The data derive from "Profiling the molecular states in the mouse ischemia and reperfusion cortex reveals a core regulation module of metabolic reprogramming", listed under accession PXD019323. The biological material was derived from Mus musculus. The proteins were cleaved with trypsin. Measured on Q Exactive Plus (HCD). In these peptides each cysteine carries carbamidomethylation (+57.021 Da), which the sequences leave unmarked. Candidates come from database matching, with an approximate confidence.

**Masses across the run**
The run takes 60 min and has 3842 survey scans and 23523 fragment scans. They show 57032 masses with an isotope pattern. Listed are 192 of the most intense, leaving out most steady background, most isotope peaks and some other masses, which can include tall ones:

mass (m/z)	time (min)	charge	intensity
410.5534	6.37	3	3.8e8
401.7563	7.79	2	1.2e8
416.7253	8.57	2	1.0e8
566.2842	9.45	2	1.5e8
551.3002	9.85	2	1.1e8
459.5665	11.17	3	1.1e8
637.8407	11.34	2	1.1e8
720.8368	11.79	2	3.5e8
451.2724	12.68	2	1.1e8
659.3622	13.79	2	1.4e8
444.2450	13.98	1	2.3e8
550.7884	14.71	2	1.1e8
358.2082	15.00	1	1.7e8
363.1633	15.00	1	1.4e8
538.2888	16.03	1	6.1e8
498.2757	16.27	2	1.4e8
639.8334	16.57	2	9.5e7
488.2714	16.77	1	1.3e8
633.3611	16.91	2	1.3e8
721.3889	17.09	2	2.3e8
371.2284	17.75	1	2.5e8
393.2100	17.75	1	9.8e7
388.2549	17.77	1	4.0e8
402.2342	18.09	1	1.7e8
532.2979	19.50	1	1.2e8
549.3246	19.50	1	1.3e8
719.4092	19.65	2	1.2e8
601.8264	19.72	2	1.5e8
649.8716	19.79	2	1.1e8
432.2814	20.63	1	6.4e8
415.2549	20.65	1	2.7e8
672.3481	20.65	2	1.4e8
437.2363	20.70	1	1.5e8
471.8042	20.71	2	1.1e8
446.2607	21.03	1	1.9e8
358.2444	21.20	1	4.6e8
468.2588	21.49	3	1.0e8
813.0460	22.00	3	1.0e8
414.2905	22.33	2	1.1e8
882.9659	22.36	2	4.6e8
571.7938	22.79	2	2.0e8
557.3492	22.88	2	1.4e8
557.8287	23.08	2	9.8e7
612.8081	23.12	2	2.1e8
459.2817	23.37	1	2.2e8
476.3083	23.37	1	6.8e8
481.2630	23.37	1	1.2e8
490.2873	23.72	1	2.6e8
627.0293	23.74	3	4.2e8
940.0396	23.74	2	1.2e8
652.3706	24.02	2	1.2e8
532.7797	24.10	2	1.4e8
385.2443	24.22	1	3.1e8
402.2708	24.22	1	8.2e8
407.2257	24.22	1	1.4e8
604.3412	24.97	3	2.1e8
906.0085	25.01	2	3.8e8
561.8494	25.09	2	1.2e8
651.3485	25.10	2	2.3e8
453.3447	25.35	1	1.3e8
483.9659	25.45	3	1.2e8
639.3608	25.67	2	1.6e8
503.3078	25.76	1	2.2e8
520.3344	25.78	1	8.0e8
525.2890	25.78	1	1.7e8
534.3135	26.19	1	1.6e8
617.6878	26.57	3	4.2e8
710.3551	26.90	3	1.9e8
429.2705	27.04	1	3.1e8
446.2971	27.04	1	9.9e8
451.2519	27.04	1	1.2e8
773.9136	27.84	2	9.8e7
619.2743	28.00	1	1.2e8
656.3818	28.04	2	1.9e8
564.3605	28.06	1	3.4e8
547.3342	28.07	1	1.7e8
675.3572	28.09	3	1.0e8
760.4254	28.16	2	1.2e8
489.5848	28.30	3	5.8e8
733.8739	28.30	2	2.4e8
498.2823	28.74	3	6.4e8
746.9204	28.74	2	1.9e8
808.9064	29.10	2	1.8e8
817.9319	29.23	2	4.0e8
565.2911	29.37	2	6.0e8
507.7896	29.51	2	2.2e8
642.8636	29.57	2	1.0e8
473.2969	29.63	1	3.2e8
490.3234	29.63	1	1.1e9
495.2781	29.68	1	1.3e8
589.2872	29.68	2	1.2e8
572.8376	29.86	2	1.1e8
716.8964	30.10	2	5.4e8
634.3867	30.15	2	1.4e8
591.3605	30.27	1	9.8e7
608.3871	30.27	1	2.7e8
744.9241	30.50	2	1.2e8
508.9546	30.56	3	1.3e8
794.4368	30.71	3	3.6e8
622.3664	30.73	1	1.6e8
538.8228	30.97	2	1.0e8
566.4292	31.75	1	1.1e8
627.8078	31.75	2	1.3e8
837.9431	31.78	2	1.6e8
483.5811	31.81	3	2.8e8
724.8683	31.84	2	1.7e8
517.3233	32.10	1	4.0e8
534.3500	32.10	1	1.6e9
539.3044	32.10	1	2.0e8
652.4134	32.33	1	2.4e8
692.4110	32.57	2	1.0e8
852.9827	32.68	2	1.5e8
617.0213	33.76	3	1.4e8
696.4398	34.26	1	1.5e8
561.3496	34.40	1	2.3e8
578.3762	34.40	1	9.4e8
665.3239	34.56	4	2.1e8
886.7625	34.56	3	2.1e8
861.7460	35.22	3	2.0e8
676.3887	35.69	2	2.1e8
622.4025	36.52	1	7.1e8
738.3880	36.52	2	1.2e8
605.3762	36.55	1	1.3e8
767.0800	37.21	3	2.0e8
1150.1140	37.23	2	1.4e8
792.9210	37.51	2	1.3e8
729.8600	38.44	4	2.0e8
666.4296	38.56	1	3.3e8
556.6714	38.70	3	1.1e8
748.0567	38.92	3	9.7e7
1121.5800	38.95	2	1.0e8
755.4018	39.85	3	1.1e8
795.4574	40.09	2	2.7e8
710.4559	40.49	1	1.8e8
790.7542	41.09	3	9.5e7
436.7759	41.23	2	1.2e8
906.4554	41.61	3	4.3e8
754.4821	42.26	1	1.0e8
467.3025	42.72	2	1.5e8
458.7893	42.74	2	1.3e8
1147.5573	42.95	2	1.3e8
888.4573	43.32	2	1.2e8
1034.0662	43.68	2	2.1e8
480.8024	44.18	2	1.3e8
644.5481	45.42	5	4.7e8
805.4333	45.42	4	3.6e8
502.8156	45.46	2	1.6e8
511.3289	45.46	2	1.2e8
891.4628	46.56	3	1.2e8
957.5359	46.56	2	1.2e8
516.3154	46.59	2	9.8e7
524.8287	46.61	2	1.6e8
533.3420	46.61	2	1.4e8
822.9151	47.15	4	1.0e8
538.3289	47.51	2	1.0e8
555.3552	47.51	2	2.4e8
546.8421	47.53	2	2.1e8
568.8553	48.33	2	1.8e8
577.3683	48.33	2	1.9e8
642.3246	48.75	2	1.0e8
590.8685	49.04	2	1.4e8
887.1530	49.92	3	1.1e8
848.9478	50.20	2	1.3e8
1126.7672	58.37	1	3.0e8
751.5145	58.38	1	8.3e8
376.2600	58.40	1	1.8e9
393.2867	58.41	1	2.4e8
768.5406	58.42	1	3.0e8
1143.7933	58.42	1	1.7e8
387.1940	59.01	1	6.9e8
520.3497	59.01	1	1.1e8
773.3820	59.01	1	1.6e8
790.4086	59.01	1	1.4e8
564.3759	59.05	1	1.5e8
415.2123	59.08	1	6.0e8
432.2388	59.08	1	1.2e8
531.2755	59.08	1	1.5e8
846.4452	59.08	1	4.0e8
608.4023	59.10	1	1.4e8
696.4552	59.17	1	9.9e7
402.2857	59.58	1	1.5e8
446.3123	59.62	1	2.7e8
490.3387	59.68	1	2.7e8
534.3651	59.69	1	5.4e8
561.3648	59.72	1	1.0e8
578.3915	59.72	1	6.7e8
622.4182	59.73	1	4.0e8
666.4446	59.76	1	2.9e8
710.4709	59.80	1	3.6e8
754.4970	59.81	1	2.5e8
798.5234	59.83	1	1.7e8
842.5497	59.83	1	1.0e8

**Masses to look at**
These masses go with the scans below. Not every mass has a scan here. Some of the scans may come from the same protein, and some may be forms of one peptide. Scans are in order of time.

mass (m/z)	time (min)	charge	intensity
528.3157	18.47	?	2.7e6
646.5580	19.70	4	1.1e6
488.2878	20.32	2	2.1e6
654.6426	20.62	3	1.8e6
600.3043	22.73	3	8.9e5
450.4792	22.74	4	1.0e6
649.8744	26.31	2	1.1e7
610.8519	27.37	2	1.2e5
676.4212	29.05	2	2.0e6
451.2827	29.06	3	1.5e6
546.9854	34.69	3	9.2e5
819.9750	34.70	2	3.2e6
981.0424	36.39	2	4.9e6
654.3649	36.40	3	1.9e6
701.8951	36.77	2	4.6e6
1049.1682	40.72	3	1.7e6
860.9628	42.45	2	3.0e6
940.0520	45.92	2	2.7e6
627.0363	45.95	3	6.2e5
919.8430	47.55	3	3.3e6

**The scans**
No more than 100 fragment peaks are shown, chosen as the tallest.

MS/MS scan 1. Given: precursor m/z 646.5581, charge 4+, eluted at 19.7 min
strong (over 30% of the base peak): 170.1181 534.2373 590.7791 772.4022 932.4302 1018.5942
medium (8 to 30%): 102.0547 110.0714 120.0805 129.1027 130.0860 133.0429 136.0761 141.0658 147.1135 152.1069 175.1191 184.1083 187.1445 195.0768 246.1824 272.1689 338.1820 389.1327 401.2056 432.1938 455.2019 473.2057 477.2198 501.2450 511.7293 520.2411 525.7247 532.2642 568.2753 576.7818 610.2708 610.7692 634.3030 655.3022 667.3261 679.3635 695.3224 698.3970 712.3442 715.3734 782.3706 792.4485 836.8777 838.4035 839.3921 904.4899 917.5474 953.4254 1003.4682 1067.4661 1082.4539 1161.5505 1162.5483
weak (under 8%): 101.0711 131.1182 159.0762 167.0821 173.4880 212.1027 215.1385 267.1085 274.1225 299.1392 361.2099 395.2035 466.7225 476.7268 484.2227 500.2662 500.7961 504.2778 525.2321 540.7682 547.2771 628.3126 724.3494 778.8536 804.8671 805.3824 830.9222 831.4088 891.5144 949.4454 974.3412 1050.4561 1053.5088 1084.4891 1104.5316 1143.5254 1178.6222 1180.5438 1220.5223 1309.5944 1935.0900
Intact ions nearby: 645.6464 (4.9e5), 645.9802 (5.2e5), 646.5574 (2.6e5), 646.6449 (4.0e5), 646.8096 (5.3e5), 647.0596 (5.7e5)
Fragment assignments: immonium E at 102.0547, immonium H at 110.0714, immonium C(cam) at 133.0429, immonium Y at 136.0761, b2-H2O at 141.0658, b2 at 159.0762, y1 at 175.1191, y2 at 338.1820, b4 at 395.2035, int ELGT at 401.2056, int CGK[+86.0368] at 432.1938, y6++ at 466.7225, b9++ at 477.2198, y3-NH3 at 484.2227, y3 at 501.2450, b10-H2O++ at 525.2321, b10-NH3++ at 525.7247, b5 at 532.2642, b10++ at 534.2373, b11++ at 590.7791, b12++ at 655.3022, b6 at 695.3224, y4 at 715.3734, y5 at 772.4022, b7 at 782.3706, b8 at 839.3921, y6 at 932.4302, b9 at 953.4254, y7 at 1003.4682, b10-NH3 at 1050.4561, b10 at 1067.4661, y8 at 1104.5316, y9-H2O at 1143.5254, y9 at 1161.5505, b11-H2O at 1162.5483, b11 at 1180.5438, b12 at 1309.5944
Top candidate: TGVHHYSGNNIELGTACGK[+86.0368]YYR (prob. 90%)

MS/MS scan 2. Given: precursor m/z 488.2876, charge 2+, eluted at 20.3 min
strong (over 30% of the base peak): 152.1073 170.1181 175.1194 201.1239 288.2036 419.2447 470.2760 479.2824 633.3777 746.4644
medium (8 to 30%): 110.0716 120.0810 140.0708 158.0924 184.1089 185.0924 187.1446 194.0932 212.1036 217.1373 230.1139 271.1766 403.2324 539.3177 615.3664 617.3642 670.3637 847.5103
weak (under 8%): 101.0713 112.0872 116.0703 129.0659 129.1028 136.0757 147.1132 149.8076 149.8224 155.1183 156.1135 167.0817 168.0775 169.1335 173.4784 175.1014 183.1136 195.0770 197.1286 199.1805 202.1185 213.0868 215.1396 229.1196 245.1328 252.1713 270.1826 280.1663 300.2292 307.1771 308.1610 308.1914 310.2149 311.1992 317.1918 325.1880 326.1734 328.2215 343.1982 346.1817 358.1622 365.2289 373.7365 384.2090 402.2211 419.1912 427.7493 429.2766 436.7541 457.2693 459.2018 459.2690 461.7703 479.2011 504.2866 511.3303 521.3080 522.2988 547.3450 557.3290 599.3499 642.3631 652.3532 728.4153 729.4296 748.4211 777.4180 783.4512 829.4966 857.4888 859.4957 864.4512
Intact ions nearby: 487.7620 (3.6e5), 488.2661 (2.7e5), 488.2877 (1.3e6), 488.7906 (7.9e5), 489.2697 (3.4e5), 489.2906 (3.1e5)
Fragment assignments: a1 at 101.0713, immonium R-NH3 at 112.0872, y1-NH3 at 158.0924, y1 at 175.1194, int TL-CO at 187.1446, int TL-H2O at 197.1286, a2 at 202.1185, b2-H2O at 212.1036, b2-NH3 at 213.0868, int TL at 215.1396, int MI-CO at 217.1373, b2 at 230.1139, int MI at 245.1328, y2-NH3 at 271.1766, y2 at 288.2036, int LK[+86.0368]-CO at 300.2292, y4++ at 317.1918, b3-H2O at 325.1880, b3-NH3 at 326.1734, int LK[+86.0368] at 328.2215, b3 at 343.1982, int K[+86.0368]M at 346.1817, y5++ at 373.7365, y3-NH3 at 402.2211, y3 at 419.2447, precursor-H2O++ at 479.2824, b4-H2O at 539.3177, b4 at 557.3290, y4-H2O at 615.3664, y4 at 633.3777, b5-H2O at 670.3637, y5-NH3 at 729.4296, y5 at 746.4644, b6-H2O at 783.4512, y6-H2O at 829.4966, y6 at 847.5103
Top candidate: QTLK[+86.0368]MIR (prob. 90%)

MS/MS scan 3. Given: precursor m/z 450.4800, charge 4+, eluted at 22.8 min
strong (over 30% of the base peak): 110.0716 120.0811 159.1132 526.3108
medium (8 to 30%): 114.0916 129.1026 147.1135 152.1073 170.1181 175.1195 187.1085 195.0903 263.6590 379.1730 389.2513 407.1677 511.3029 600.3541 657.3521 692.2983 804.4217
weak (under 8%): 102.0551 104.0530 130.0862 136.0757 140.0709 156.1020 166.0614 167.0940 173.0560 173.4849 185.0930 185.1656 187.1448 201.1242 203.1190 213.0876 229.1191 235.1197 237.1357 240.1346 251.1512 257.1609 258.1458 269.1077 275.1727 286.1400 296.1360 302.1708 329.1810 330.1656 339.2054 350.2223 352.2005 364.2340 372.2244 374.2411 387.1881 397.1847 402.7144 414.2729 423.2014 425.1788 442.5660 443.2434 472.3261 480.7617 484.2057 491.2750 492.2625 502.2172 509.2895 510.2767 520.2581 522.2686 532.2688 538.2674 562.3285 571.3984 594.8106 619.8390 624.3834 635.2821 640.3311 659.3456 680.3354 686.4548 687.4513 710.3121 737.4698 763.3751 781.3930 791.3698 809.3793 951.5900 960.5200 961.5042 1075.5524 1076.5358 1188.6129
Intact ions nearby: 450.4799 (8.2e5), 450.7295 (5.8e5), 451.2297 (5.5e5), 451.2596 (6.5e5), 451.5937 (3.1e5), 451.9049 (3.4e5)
Fragment assignments: immonium E at 102.0551, immonium M at 104.0530, immonium H at 110.0716, immonium F at 120.0811, a2 at 159.1132, int GH-CO at 167.0940, int DG at 173.0560, y1 at 175.1195, b2 at 187.1085, int GH at 195.0903, int VE-CO at 201.1242, int VE at 229.1191, int HL at 251.1512, y3++ at 263.6590, int MH at 269.1077, int LDG at 286.1400, int TGH at 296.1360, y4++ at 329.1810, int VET at 330.1656, int HK[+86.0368] at 352.2005, y2-NH3 at 372.2244, int VETG at 387.1881, y2 at 389.2513, y5++ at 402.7144, int GHLD at 423.2014, int ETGH at 425.1788, y10+++ at 442.5660, y7++ at 480.7617, y3-NH3 at 509.2895, y3 at 526.3108, y8++ at 538.2674, y9++ at 594.8106, y4-NH3 at 640.3311, y4 at 657.3521, y5 at 804.4217, y7 at 960.5200, y9 at 1188.6129
Top candidate: SVETGHLDGVFMHK[+86.0368]R (prob. 90%)

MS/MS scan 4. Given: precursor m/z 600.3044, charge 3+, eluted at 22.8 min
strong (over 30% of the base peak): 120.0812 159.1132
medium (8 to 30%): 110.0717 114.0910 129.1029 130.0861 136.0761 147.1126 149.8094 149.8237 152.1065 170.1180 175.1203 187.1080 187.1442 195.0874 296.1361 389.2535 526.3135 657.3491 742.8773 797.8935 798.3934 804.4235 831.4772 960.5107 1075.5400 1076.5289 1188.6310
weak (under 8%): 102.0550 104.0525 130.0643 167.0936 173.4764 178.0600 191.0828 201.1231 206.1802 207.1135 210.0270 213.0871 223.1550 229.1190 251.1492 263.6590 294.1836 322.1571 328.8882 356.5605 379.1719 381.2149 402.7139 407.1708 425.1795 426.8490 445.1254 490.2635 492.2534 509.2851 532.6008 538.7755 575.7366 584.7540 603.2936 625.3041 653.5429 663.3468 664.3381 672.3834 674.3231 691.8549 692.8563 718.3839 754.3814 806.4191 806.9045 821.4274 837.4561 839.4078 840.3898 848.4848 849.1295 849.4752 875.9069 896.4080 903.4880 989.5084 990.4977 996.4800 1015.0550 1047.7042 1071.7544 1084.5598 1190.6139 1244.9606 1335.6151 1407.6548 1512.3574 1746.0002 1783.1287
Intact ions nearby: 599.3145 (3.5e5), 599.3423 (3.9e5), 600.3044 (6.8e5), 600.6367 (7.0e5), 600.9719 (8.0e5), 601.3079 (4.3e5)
The same neutral mass as scan 3, in a different charge state and at about the same time. The peaks in common include that scan's y2, y3, y3++, y4, y5, y5++, y7 and y9.
Fragment assignments: immonium E at 102.0550, immonium M at 104.0525, immonium H at 110.0717, immonium F at 120.0812, a2 at 159.1132, int GH-CO at 167.0936, y1 at 175.1203, b2 at 187.1080, int GH at 195.0874, int VE-CO at 201.1231, int HL-CO at 223.1550, int VE at 229.1190, int HL at 251.1492, y3++ at 263.6590, int TGH at 296.1361, y2 at 389.2535, y5++ at 402.7139, int ETGH at 425.1795, y3-NH3 at 509.2851, y3 at 526.3135, y4 at 657.3491, y10++ at 663.3468, y11++ at 691.8549, y13-H2O++ at 797.8935, y13-NH3++ at 798.3934, y5 at 804.4235, y13++ at 806.9045, b9 at 896.4080, y6 at 903.4880, y7 at 960.5107, y8 at 1075.5400, y9 at 1188.6310
Top candidate: SVETGHLDGVFMHK[+86.0368]R (prob. 90%)

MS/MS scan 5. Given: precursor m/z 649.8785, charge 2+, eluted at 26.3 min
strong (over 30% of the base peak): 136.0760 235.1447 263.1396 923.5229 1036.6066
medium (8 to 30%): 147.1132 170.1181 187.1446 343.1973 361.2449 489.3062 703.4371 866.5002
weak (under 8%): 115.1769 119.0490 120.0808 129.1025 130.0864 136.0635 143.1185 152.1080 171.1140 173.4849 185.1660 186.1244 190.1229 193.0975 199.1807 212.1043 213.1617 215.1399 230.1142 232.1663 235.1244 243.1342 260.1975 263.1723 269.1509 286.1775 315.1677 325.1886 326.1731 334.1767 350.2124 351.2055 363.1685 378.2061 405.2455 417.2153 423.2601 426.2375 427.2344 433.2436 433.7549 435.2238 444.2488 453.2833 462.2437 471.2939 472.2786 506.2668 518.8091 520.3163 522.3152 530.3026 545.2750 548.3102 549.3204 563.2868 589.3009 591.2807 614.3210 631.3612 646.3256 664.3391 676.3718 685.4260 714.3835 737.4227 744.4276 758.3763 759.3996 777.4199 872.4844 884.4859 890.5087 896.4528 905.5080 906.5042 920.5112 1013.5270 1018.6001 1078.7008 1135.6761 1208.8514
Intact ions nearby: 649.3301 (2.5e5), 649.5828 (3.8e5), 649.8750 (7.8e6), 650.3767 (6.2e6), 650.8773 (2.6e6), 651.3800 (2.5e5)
Fragment assignments: y1-H2O at 129.1025, y1-NH3 at 130.0864, immonium Y at 136.0760, int LG-CO at 143.1185, y1 at 147.1132, int LG at 171.1140, int VL-CO at 185.1660, int TL-CO at 187.1446, int QT-H2O at 212.1043, int VL at 213.1617, int TL at 215.1399, int QT at 230.1142, a2 at 235.1447, y2 at 260.1975, b2 at 263.1396, int LGY at 334.1767, int K[+86.0368]Q at 343.1973, y3 at 361.2449, int YK[+86.0368] at 378.2061, int K[+86.0368]QT-H2O at 426.2375, b4 at 433.2436, y6++ at 433.7549, int GYK[+86.0368] at 435.2238, int K[+86.0368]QT at 444.2488, y4-H2O at 471.2939, y4-NH3 at 472.2786, y4 at 489.3062, y8++ at 518.8091, int LGYK[+86.0368] at 548.3102, int GYK[+86.0368]Q at 563.2868, y5-H2O at 685.4260, y5 at 703.4371, y6 at 866.5002, y7-H2O at 905.5080, y7-NH3 at 906.5042, y7 at 923.5229, y8-H2O at 1018.6001, y8 at 1036.6066, y9 at 1135.6761
Top candidate: YVLGYK[+86.0368]QTLK (prob. 90%)

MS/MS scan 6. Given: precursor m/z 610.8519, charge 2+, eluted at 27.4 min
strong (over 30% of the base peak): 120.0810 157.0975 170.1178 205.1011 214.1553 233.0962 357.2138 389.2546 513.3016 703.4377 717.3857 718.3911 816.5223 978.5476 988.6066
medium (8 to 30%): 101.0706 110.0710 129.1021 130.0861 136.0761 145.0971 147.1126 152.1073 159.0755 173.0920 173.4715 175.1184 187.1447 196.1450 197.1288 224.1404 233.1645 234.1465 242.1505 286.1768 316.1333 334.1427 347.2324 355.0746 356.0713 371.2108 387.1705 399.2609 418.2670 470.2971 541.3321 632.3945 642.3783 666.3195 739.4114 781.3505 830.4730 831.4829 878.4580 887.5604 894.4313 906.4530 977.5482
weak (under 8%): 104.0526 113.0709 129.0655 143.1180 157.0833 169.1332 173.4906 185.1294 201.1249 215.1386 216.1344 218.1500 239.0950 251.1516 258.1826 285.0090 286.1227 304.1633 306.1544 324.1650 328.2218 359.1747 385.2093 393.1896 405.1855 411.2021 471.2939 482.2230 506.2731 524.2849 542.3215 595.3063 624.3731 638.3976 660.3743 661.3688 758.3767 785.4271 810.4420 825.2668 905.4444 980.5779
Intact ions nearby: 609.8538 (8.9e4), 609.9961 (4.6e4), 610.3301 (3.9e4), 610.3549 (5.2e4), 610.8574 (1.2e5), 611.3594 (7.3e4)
Fragment assignments: immonium M at 104.0526, y1-H2O at 129.1021, y1-NH3 at 130.0861, y1 at 147.1126, a2 at 205.1011, y2-H2O at 216.1344, b2 at 233.0962, y2 at 234.1465, int TAL at 286.1768, b3-H2O at 316.1333, b3 at 334.1427, y3 at 347.2324, int AK[+86.0368]A at 357.2138, b4-H2O at 387.1705, int LAK[+86.0368] at 399.2609, b4 at 405.1855, y4 at 418.2670, int ALAK[+86.0368] at 470.2971, y5 at 632.3945, y6 at 703.4377, b7-H2O at 785.4271, y7 at 816.5223, y8 at 887.5604, y9 at 988.6066
Top candidate: TMTALAK[+86.0368]AISK (prob. 90%)

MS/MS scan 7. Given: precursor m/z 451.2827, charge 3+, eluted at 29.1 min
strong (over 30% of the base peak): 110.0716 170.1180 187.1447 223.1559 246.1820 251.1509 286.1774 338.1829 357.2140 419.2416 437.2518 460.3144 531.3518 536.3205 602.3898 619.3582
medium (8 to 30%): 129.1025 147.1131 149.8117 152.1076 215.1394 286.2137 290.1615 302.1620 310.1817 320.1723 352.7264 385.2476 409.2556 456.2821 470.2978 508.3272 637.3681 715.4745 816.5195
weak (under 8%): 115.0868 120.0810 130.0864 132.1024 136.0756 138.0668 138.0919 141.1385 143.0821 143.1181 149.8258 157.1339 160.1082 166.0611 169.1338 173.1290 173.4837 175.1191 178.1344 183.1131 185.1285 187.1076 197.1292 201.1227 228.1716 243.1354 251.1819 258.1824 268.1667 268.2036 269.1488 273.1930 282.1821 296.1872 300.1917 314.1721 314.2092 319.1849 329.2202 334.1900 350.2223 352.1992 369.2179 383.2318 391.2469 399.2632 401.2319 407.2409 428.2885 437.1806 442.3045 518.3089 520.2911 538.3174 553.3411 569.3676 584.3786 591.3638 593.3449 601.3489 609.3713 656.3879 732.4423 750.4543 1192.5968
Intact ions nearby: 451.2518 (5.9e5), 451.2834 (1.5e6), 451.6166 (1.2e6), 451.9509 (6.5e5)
Fragment assignments: immonium H at 110.0716, int AA-CO at 115.0868, y1-H2O at 129.1025, y1-NH3 at 130.0864, int AA at 143.0821, y1 at 147.1131, int LA-CO at 157.1339, int LS-CO at 173.1290, int LS-H2O at 183.1131, int LA at 185.1285, int SV at 187.1076, int TL-CO at 187.1447, int TL-H2O at 197.1292, int LS at 201.1227, int TL at 215.1394, a2 at 223.1559, y2-H2O at 228.1716, y2 at 246.1820, b2 at 251.1509, int AK[+86.0368]-CO at 258.1824, int LSV-H2O at 282.1821, int AK[+86.0368] at 286.1774, int K[+86.0368]V-CO at 286.2137, int LSV at 300.1917, int K[+86.0368]V at 314.2092, b6++ at 319.1849, b3-H2O at 320.1723, b3 at 338.1829, int AAK[+86.0368] at 357.2140, int AK[+86.0368]V at 385.2476, int LSVV at 399.2632, a4 at 409.2556, b4-H2O at 419.2416, b4 at 437.2518, y3-H2O at 442.3045, int AAK[+86.0368]V at 456.2821, y3 at 460.3144, int LAAK[+86.0368] at 470.2978, a5 at 508.3272, b5-H2O at 518.3089, y4 at 531.3518, b5 at 536.3205, y5 at 602.3898, a6 at 609.3713, b6-H2O at 619.3582, b6 at 637.3681, y6 at 715.4745, b7-H2O at 732.4423, b7 at 750.4543, y7 at 816.5195
Top candidate: HLSVVTLAAK[+86.0368]VK (prob. 90%)

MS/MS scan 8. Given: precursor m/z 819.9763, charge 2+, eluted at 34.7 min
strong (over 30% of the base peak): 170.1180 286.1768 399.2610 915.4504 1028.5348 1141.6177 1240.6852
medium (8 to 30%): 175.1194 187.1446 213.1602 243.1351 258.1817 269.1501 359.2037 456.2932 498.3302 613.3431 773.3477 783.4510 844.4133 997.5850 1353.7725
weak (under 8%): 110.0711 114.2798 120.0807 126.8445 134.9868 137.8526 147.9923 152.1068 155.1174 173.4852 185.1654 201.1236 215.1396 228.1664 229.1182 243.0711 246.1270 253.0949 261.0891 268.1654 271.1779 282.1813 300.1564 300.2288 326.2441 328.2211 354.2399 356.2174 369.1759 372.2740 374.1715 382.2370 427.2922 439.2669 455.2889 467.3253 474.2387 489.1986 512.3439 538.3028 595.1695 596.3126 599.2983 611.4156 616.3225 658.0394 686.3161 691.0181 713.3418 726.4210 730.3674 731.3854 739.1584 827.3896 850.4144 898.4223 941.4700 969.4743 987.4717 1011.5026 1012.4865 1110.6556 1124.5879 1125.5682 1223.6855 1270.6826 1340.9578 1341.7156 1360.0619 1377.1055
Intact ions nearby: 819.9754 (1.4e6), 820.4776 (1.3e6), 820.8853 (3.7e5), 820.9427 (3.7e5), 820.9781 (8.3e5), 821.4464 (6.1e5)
Fragment assignments: y1 at 175.1194, int LV-CO at 185.1654, int LV at 213.1602, a2 at 258.1817, b2-H2O at 268.1654, b2-NH3 at 269.1501, y2-NH3 at 271.1779, int PAL at 282.1813, b2 at 286.1768, int K[+86.0368]L-CO at 300.2288, int LVI at 326.2441, int K[+86.0368]L at 328.2211, b3-NH3 at 382.2370, b3 at 399.2610, int K[+86.0368]LV at 427.2922, y4-NH3 at 439.2669, b8++ at 455.2889, y4 at 456.2932, b4 at 498.3302, y5-NH3 at 599.2983, b5 at 611.4156, y5 at 616.3225, y6-NH3 at 713.3418, y6 at 730.3674, y7-NH3 at 827.3896, y7 at 844.4133, y8-NH3 at 898.4223, y8 at 915.4504, y9-NH3 at 1011.5026, y9 at 1028.5348, y10-NH3 at 1124.5879, y10 at 1141.6177, y11 at 1240.6852, y12 at 1353.7725
Top candidate: AK[+86.0368]LVILANNCPALR (prob. 90%)

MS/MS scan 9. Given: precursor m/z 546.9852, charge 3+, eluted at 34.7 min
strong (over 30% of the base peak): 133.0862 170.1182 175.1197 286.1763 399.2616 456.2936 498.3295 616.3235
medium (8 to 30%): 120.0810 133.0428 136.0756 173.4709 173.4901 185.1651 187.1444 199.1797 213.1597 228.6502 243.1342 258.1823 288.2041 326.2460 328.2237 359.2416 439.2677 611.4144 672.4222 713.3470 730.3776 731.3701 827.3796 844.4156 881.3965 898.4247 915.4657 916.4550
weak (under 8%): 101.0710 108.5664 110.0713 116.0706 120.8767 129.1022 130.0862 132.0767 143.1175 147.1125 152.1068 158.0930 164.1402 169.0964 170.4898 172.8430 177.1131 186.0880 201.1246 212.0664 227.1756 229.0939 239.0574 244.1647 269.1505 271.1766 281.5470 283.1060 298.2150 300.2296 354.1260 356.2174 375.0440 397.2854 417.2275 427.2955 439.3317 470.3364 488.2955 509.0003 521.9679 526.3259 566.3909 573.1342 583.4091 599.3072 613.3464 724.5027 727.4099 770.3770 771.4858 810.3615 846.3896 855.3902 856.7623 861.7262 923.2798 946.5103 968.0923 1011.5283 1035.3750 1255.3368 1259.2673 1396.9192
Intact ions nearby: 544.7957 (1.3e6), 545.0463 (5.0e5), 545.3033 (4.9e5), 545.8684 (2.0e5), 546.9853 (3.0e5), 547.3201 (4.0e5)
The same neutral mass as scan 8, at another charge and at about the same time. Shared peaks include scan 8's b3, b4, b5, y1, y4, y5, y6 and y7.
Fragment assignments: immonium C(cam) at 133.0428, y1-NH3 at 158.0930, int PA at 169.0964, y1 at 175.1197, int LV-CO at 185.1651, int AN at 186.0880, int IL-CO at 199.1797, int LV at 213.1597, int IL at 227.1756, y4++ at 228.6502, int NN at 229.0939, a2 at 258.1823, b2-NH3 at 269.1505, y2-NH3 at 271.1766, b2 at 286.1763, y2 at 288.2041, int ILA at 298.2150, int K[+86.0368]L-CO at 300.2296, int LVI at 326.2460, int K[+86.0368]L at 328.2237, y3 at 359.2416, int VILA at 397.2854, b3 at 399.2616, int K[+86.0368]LV at 427.2955, y4-NH3 at 439.2677, int LVIL at 439.3317, y4 at 456.2936, a4 at 470.3364, b4 at 498.3295, b5 at 611.4144, y5 at 616.3235, y6-NH3 at 713.3470, b6 at 724.5027, y6 at 730.3776, y7-NH3 at 827.3796, y7 at 844.4156, y8-NH3 at 898.4247
Top candidate: AK[+86.0368]LVILANNCPALR (prob. 90%)

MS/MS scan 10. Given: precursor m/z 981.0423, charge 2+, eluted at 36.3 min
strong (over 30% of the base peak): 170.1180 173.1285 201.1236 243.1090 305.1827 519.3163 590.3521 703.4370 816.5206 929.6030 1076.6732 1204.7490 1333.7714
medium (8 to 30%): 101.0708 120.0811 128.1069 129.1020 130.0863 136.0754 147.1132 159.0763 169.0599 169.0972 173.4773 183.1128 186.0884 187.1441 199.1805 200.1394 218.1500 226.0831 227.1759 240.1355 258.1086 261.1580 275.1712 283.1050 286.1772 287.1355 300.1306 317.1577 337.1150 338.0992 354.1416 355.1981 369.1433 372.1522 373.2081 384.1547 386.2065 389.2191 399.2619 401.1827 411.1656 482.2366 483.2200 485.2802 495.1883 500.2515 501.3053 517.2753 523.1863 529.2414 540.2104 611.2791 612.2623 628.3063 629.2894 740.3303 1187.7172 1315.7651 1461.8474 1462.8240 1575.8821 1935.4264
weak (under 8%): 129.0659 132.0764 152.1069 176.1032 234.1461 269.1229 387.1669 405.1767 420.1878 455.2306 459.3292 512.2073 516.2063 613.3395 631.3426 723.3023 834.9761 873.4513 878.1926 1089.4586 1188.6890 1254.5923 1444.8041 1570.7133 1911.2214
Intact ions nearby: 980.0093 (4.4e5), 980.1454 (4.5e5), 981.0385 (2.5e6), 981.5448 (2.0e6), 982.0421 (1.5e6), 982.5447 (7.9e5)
Fragment assignments: immonium Q at 101.0708, immonium F at 120.0811, y1-H2O at 129.1020, y1-NH3 at 130.0863, y1 at 147.1132, int TG at 159.0763, a2 at 173.1285, b2-H2O at 183.1128, int GQ at 186.0884, int LL-CO at 199.1805, y2-H2O at 200.1394, b2 at 201.1236, y2 at 218.1500, int LL at 227.1759, b3-H2O at 240.1355, int QN at 243.1090, int QE at 258.1086, int FL at 261.1580, int TGQ-H2O at 269.1229, int AK[+86.0368] at 286.1772, int TGQ at 287.1355, int GQN at 300.1306, y3 at 305.1827, int NQE-H2O at 354.1416, int AK[+86.0368]S-H2O at 355.1981, int NQE at 372.1522, int AK[+86.0368]S at 373.2081, b4 at 386.2065, int EQF-H2O at 387.1669, int QFL at 389.2191, int LAK[+86.0368] at 399.2619, int EQF at 405.1767, b5-H2O at 482.2366, b5-NH3 at 483.2200, b5 at 500.2515, y4-H2O at 501.3053, y4 at 519.3163, y5 at 590.3521, b6-NH3 at 611.2791, b6 at 628.3063, y6 at 703.4370, b7-NH3 at 740.3303, y7 at 816.5206, y8 at 929.6030, y9 at 1076.6732, y10-NH3 at 1187.7172, y10 at 1204.7490, y11-H2O at 1315.7651, y11 at 1333.7714, y12-NH3 at 1444.8041, y12 at 1461.8474, y13 at 1575.8821
Top candidate: VTGQNQEQFLLLAK[+86.0368]SAK (prob. 90%)

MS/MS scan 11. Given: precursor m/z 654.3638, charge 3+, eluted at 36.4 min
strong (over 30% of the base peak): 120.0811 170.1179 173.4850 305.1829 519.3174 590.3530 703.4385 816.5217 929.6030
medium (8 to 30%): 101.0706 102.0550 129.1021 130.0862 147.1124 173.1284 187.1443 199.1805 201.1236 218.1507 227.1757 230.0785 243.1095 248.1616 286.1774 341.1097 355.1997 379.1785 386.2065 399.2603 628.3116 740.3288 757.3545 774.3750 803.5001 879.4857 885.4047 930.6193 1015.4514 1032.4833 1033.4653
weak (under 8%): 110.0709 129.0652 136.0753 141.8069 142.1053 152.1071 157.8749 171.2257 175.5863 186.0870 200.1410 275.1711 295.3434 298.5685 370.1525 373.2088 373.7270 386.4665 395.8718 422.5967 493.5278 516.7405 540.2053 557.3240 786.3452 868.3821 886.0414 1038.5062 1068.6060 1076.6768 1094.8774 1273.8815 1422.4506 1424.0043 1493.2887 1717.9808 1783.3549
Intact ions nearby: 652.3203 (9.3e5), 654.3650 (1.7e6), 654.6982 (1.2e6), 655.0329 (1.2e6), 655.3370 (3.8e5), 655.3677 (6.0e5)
Same neutral mass as scan 10, at another charge and at about the same time. Recurring here: that scan's y2, y3, y4, y5, y6, y7, y8 and y9.
Fragment assignments: immonium Q at 101.0706, immonium E at 102.0550, immonium F at 120.0811, y1-H2O at 129.1021, y1-NH3 at 130.0862, y1 at 147.1124, a2 at 173.1284, int GQ at 186.0870, int LL-CO at 199.1805, y2-H2O at 200.1410, b2 at 201.1236, y2 at 218.1507, int LL at 227.1757, int QN at 243.1095, int AK[+86.0368] at 286.1774, y3 at 305.1829, int AK[+86.0368]S-H2O at 355.1997, int AK[+86.0368]S at 373.2088, b4 at 386.2065, int LAK[+86.0368] at 399.2603, y4 at 519.3174, y5 at 590.3530, b6 at 628.3116, y6 at 703.4385, b7-NH3 at 740.3288, b7 at 757.3545, y7 at 816.5217, b8-NH3 at 868.3821, b8 at 885.4047, y8 at 929.6030, b9-NH3 at 1015.4514, b9 at 1032.4833, y9 at 1076.6768
Top candidate: VTGQNQEQFLLLAK[+86.0368]SAK (prob. 90%)

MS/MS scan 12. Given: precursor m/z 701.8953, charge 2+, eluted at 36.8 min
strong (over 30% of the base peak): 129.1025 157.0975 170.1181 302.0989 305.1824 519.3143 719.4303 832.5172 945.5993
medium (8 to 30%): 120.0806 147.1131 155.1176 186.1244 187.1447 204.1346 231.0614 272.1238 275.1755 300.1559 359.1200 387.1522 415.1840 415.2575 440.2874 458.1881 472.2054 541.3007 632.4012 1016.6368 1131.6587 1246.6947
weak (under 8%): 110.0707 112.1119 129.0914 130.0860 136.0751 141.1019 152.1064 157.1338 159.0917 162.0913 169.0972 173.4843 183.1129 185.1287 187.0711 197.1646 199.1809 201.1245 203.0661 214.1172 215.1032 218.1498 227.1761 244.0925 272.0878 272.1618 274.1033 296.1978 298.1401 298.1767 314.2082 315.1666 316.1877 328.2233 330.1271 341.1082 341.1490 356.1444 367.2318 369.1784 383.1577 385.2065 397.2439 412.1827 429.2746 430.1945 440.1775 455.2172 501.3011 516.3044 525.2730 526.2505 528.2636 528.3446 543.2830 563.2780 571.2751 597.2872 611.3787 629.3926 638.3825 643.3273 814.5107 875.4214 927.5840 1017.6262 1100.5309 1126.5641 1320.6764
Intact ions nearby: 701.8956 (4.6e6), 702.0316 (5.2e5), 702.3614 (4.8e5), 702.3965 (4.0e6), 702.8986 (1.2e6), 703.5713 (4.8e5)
Fragment assignments: a2 at 129.1025, y1-NH3 at 130.0860, y1 at 147.1131, b2 at 157.0975, int AL-CO at 157.1338, int LS-H2O at 183.1129, int AL at 185.1287, y2-H2O at 186.1244, int DA at 187.0711, int LL-CO at 199.1809, int LS at 201.1245, int DD-CO at 203.0661, y2 at 204.1346, int VD at 215.1032, int LL at 227.1761, int DD at 231.0614, b3 at 272.1238, int LLS-H2O at 296.1978, int K[+86.0368]T-H2O at 298.1767, int DAL at 300.1559, int DDA at 302.0989, y3 at 305.1824, int LLS at 314.2082, int K[+86.0368]T at 316.1877, int LK[+86.0368] at 328.2233, b4 at 387.1522, int SLK[+86.0368]-H2O at 397.2439, int DDAL at 415.1840, int SLK[+86.0368] at 415.2575, int LK[+86.0368]T at 429.2746, a5 at 430.1945, b5-H2O at 440.1775, b5 at 458.1881, y4-H2O at 501.3011, int SLK[+86.0368]T at 516.3044, y4 at 519.3143, b6 at 571.2751, y5 at 632.4012, y6 at 719.4303, y7-H2O at 814.5107, y7 at 832.5172, y8-H2O at 927.5840, y8 at 945.5993, y9 at 1016.6368, y10 at 1131.6587, y11 at 1246.6947
Top candidate: GVDDALLSLK[+86.0368]TGK (prob. 90%)

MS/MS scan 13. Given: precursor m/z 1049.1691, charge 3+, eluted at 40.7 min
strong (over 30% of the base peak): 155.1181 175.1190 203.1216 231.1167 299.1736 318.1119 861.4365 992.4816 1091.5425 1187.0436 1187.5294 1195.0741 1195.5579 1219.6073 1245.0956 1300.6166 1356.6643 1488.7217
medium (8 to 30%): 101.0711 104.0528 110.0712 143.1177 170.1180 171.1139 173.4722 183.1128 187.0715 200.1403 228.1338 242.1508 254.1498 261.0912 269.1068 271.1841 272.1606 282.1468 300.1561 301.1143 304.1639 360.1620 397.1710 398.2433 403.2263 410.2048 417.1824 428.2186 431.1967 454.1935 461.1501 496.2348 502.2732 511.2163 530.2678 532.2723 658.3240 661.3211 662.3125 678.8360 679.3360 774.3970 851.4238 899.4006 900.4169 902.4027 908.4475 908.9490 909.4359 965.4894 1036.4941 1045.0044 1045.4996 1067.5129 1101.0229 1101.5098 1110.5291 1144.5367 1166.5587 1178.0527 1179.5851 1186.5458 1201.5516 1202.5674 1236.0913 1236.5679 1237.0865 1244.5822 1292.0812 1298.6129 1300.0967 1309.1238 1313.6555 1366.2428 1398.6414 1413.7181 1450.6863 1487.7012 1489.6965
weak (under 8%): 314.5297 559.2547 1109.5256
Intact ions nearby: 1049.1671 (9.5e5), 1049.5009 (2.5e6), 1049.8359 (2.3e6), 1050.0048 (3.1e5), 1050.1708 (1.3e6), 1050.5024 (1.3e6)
Fragment assignments: immonium Q at 101.0711, immonium M at 104.0528, immonium H at 110.0712, int GL-CO at 143.1177, int GL at 171.1139, y1 at 175.1190, int EG at 187.0715, int QV-CO at 200.1403, a2 at 203.1216, int QV at 228.1338, b2 at 231.1167, int LQ at 242.1508, int ME at 261.0912, int MH at 269.1068, int EGL-H2O at 282.1468, int GLQ at 299.1736, int EGL at 300.1561, int GNE at 301.1143, y2 at 304.1639, int MEG at 318.1119, b3 at 360.1620, int GLQV at 398.2433, y3 at 403.2263, b4 at 417.1824, int EGLQ at 428.2186, int MEGL at 431.1967, int GNEC at 461.1501, int MHQV at 496.2348, a5 at 502.2732, b5 at 530.2678, y4 at 532.2723, b6 at 658.3240, y5 at 661.3211, y11++ at 678.8360, y11++ isotope at 679.3360, y6 at 774.3970, y13++ at 851.4238, y7 at 861.4365, y14++ at 908.4475, y14++ isotope at 908.9490, y8 at 992.4816, y16-NH3++ at 1036.4941, y16++ at 1045.0044, y16++ isotope at 1045.4996, y9 at 1091.5425, y17-NH3++ at 1101.0229, y17++ at 1109.5256, y18++ at 1166.5587, b20-NH3++ at 1178.0527, b20++ at 1186.5458, b20++ isotope at 1187.0436, y19++ at 1195.0741, y10-NH3 at 1202.5674, y10 at 1219.6073, y20-NH3++ at 1236.0913, y20++ at 1244.5822, b22-H2O++ at 1298.6129, y21-NH3++ at 1300.0967, y11 at 1356.6643, y12 at 1487.7012
Top candidate: VMEGLQVGNECLNK[+86.0368]MHQVMSIEEVER (prob. 90%)

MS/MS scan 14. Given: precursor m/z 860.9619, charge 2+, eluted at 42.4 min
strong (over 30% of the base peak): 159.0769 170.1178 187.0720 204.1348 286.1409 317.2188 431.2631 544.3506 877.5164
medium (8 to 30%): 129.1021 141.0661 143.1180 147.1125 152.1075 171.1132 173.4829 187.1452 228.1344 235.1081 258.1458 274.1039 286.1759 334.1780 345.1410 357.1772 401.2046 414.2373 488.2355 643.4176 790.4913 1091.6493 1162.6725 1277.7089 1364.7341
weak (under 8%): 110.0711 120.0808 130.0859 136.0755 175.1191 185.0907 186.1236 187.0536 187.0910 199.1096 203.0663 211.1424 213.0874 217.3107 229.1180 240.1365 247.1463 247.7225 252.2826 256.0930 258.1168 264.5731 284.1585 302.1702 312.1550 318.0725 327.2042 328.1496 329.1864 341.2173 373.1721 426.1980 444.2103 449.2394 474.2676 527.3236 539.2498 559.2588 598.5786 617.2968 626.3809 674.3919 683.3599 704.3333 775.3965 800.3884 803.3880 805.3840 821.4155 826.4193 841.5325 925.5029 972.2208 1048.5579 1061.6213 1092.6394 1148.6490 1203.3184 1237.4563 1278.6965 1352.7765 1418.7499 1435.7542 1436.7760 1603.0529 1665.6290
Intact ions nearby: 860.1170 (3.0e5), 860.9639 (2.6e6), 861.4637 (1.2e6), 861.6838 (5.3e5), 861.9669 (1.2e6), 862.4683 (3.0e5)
Fragment assignments: immonium F at 120.0808, y1-H2O at 129.1021, y1-NH3 at 130.0859, int VA-CO at 143.1180, y1 at 147.1125, a2 at 159.0769, int VA at 171.1132, y2-H2O at 186.1236, b2 at 187.0720, int SD at 203.0663, y2 at 204.1348, int LN at 228.1344, int EV at 229.1180, int SF at 235.1081, int FV at 247.1463, int ASD-H2O at 256.0930, a3 at 258.1458, int ASD at 274.1039, int K[+86.0368]S-H2O at 284.1585, b3 at 286.1409, int AK[+86.0368] at 286.1759, int K[+86.0368]S at 302.1702, y3 at 317.2188, int VLN at 327.2042, int SFV at 334.1780, int LNL at 341.2173, int ASDA at 345.1410, b4 at 357.1772, int VASD at 373.1721, int DAK[+86.0368] at 401.2046, y4-NH3 at 414.2373, b5-H2O at 426.1980, y4 at 431.2631, b5 at 444.2103, int K[+86.0368]SF at 449.2394, int SDAK[+86.0368] at 488.2355, y5-NH3 at 527.3236, y5 at 544.3506, y6-NH3 at 626.3809, y6 at 643.4176, y7 at 790.4913, y8 at 877.5164, y9 at 1091.6493, y10 at 1162.6725, y11 at 1277.7089, y12 at 1364.7341, y13-NH3 at 1418.7499
Top candidate: GEVASDAK[+86.0368]SFVLNLGK (prob. 90%)

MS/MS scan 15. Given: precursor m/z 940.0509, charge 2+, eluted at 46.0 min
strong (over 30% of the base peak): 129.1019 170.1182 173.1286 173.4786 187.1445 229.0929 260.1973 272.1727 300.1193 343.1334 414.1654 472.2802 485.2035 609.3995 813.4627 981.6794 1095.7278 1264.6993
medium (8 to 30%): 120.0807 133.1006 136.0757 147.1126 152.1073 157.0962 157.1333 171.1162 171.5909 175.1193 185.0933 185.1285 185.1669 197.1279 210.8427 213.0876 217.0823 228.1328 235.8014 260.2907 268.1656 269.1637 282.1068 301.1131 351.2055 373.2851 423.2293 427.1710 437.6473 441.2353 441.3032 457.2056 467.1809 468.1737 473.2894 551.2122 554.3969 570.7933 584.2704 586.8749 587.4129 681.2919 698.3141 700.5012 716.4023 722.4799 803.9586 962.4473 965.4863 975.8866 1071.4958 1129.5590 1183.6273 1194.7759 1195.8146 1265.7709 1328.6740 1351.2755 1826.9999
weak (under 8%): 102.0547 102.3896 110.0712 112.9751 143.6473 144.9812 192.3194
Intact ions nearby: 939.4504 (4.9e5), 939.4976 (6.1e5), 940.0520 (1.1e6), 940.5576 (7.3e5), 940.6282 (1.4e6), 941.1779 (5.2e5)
Fragment assignments: y1-H2O at 129.1019, y1 at 147.1126, a2 at 173.1286, y2 at 260.1973, y3 at 373.2851, y4 at 587.4129, y5 at 700.5012, y8 at 981.6794, y9 at 1095.7278, y10 at 1194.7759
Top candidate: TVPSDNAVNPAILK[+86.0368]LLK (prob. 90%)

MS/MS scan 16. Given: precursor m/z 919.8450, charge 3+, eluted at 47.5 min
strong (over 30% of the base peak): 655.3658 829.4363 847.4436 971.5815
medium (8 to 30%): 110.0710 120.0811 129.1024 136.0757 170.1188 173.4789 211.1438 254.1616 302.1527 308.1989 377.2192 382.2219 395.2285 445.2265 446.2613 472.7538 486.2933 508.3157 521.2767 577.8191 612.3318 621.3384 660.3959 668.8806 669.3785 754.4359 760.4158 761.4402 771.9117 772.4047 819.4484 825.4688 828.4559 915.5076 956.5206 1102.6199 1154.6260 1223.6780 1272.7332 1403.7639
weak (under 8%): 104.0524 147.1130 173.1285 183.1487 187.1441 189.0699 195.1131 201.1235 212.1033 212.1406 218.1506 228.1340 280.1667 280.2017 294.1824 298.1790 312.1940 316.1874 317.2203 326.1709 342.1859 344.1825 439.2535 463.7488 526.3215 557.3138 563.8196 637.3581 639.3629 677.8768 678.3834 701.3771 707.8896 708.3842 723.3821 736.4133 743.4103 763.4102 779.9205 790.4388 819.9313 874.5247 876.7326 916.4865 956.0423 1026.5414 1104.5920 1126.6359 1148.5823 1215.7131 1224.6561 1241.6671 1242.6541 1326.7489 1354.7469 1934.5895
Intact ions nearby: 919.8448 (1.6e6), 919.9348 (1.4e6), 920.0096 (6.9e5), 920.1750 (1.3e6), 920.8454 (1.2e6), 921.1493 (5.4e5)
Fragment assignments: immonium M at 104.0524, y1-H2O at 129.1024, y1 at 147.1130, int PL-CO at 183.1487, int MG at 189.0699, int PP at 195.1131, y2-NH3 at 201.1235, int PL at 211.1438, y2 at 218.1506, int PR at 254.1616, int PLS-H2O at 280.1667, int PLT-H2O at 294.1824, int PLS at 298.1790, int IMG at 302.1527, int PPL at 308.1989, int PLT at 312.1940, int TK[+86.0368] at 316.1874, y3 at 317.2203, int K[+86.0368]E-H2O at 326.1709, int LMP at 342.1859, int K[+86.0368]E at 344.1825, b4 at 382.2219, int SPPL at 395.2285, y4 at 446.2613, b10-H2O++ at 463.7488, b10++ at 472.7538, y8++ at 486.2933, int PPLSI at 508.3157, b11++ at 521.2767, int PLTK[+86.0368] at 526.3215, b12++ at 577.8191, b13-H2O++ at 612.3318, b13++ at 621.3384, b7-H2O at 655.3658, y5 at 660.3959, b14-H2O++ at 668.8806, b14-H2O++ isotope at 669.3785, b14++ at 677.8768, b14++ isotope at 678.3834, b15++ at 743.4103, int PLTK[+86.0368]EV at 754.4359, b8 at 760.4158, y6 at 761.4402, b16-NH3++ at 763.4102, b16++ at 771.9117, b17-H2O++ at 819.4484, b17-NH3++ at 819.9313, b17++ at 828.4559, b9-H2O at 829.4363, b9 at 847.4436, y7 at 874.5247, y17++ at 956.0423, y8 at 971.5815, y9 at 1102.6199, a12 at 1126.6359, b12 at 1154.6260, y10 at 1215.7131, b13-NH3 at 1224.6561, b13 at 1241.6671, y11 at 1272.7332, a14 at 1326.7489, b14 at 1354.7469, y12 at 1403.7639
Top candidate: GAPRPPPSSPPLSIMGLMPLTK[+86.0368]EVAK (prob. 90%)

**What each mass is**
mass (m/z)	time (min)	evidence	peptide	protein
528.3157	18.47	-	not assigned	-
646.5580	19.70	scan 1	TGVHHYSGNNIELGTACGK[+86.0368]YYR	Rpl30
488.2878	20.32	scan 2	QTLK[+86.0368]MIR	Rpl30
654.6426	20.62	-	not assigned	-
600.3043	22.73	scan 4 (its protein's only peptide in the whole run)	SVETGHLDGVFMHK[+86.0368]R	Tnik (or a close relative) (rests on one peptide)
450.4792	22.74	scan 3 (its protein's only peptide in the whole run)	SVETGHLDGVFMHK[+86.0368]R	Tnik (or a close relative) (rests on one peptide)
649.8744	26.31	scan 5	YVLGYK[+86.0368]QTLK	Rpl30
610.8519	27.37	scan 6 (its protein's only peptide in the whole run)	TMTALAK[+86.0368]AISK	Prkar1b (rests on one peptide)
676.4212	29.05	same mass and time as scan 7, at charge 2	HLSVVTLAAK[+86.0368]VK	Cops7a
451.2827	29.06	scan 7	HLSVVTLAAK[+86.0368]VK	Cops7a
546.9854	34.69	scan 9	AK[+86.0368]LVILANNCPALR	Rpl30
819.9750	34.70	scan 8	AK[+86.0368]LVILANNCPALR	Rpl30
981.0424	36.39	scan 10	VTGQNQEQFLLLAK[+86.0368]SAK	Cops7a
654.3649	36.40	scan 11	VTGQNQEQFLLLAK[+86.0368]SAK	Cops7a
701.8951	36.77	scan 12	GVDDALLSLK[+86.0368]TGK	Grin2b
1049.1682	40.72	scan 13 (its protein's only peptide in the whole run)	VMEGLQVGNECLNK[+86.0368]MHQVMSIEEVER	Chmp6 (rests on one peptide)
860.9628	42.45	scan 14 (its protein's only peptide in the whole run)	GEVASDAK[+86.0368]SFVLNLGK	Lgals1 (rests on one peptide)
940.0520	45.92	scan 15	TVPSDNAVNPAILK[+86.0368]LLK	Gabbr2
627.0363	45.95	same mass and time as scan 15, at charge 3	TVPSDNAVNPAILK[+86.0368]LLK	Gabbr2
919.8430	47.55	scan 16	GAPRPPPSSPPLSIMGLMPLTK[+86.0368]EVAK	Gabbr2

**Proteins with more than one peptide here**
- Scans 1, 2, 5, 8 and 9: 4 peptides of Large ribosomal subunit protein eL30 (Rpl30, P62889). These scans cover residues 27-39, 43-56 and 69-90 of its 115 residues.
- Scans 7, 10 and 11: 2 peptides of COP9 signalosome complex subunit 7a (Cops7a, Q9CZ04). These scans cover residues 7-23 and 98-109 of its 275 residues.
- Scans 15 and 16: 2 peptides of Gamma-aminobutyric acid type B receptor subunit 2 (Gabbr2, Q80T41). These scans cover residues 44-69 and 174-190 of its 940 residues.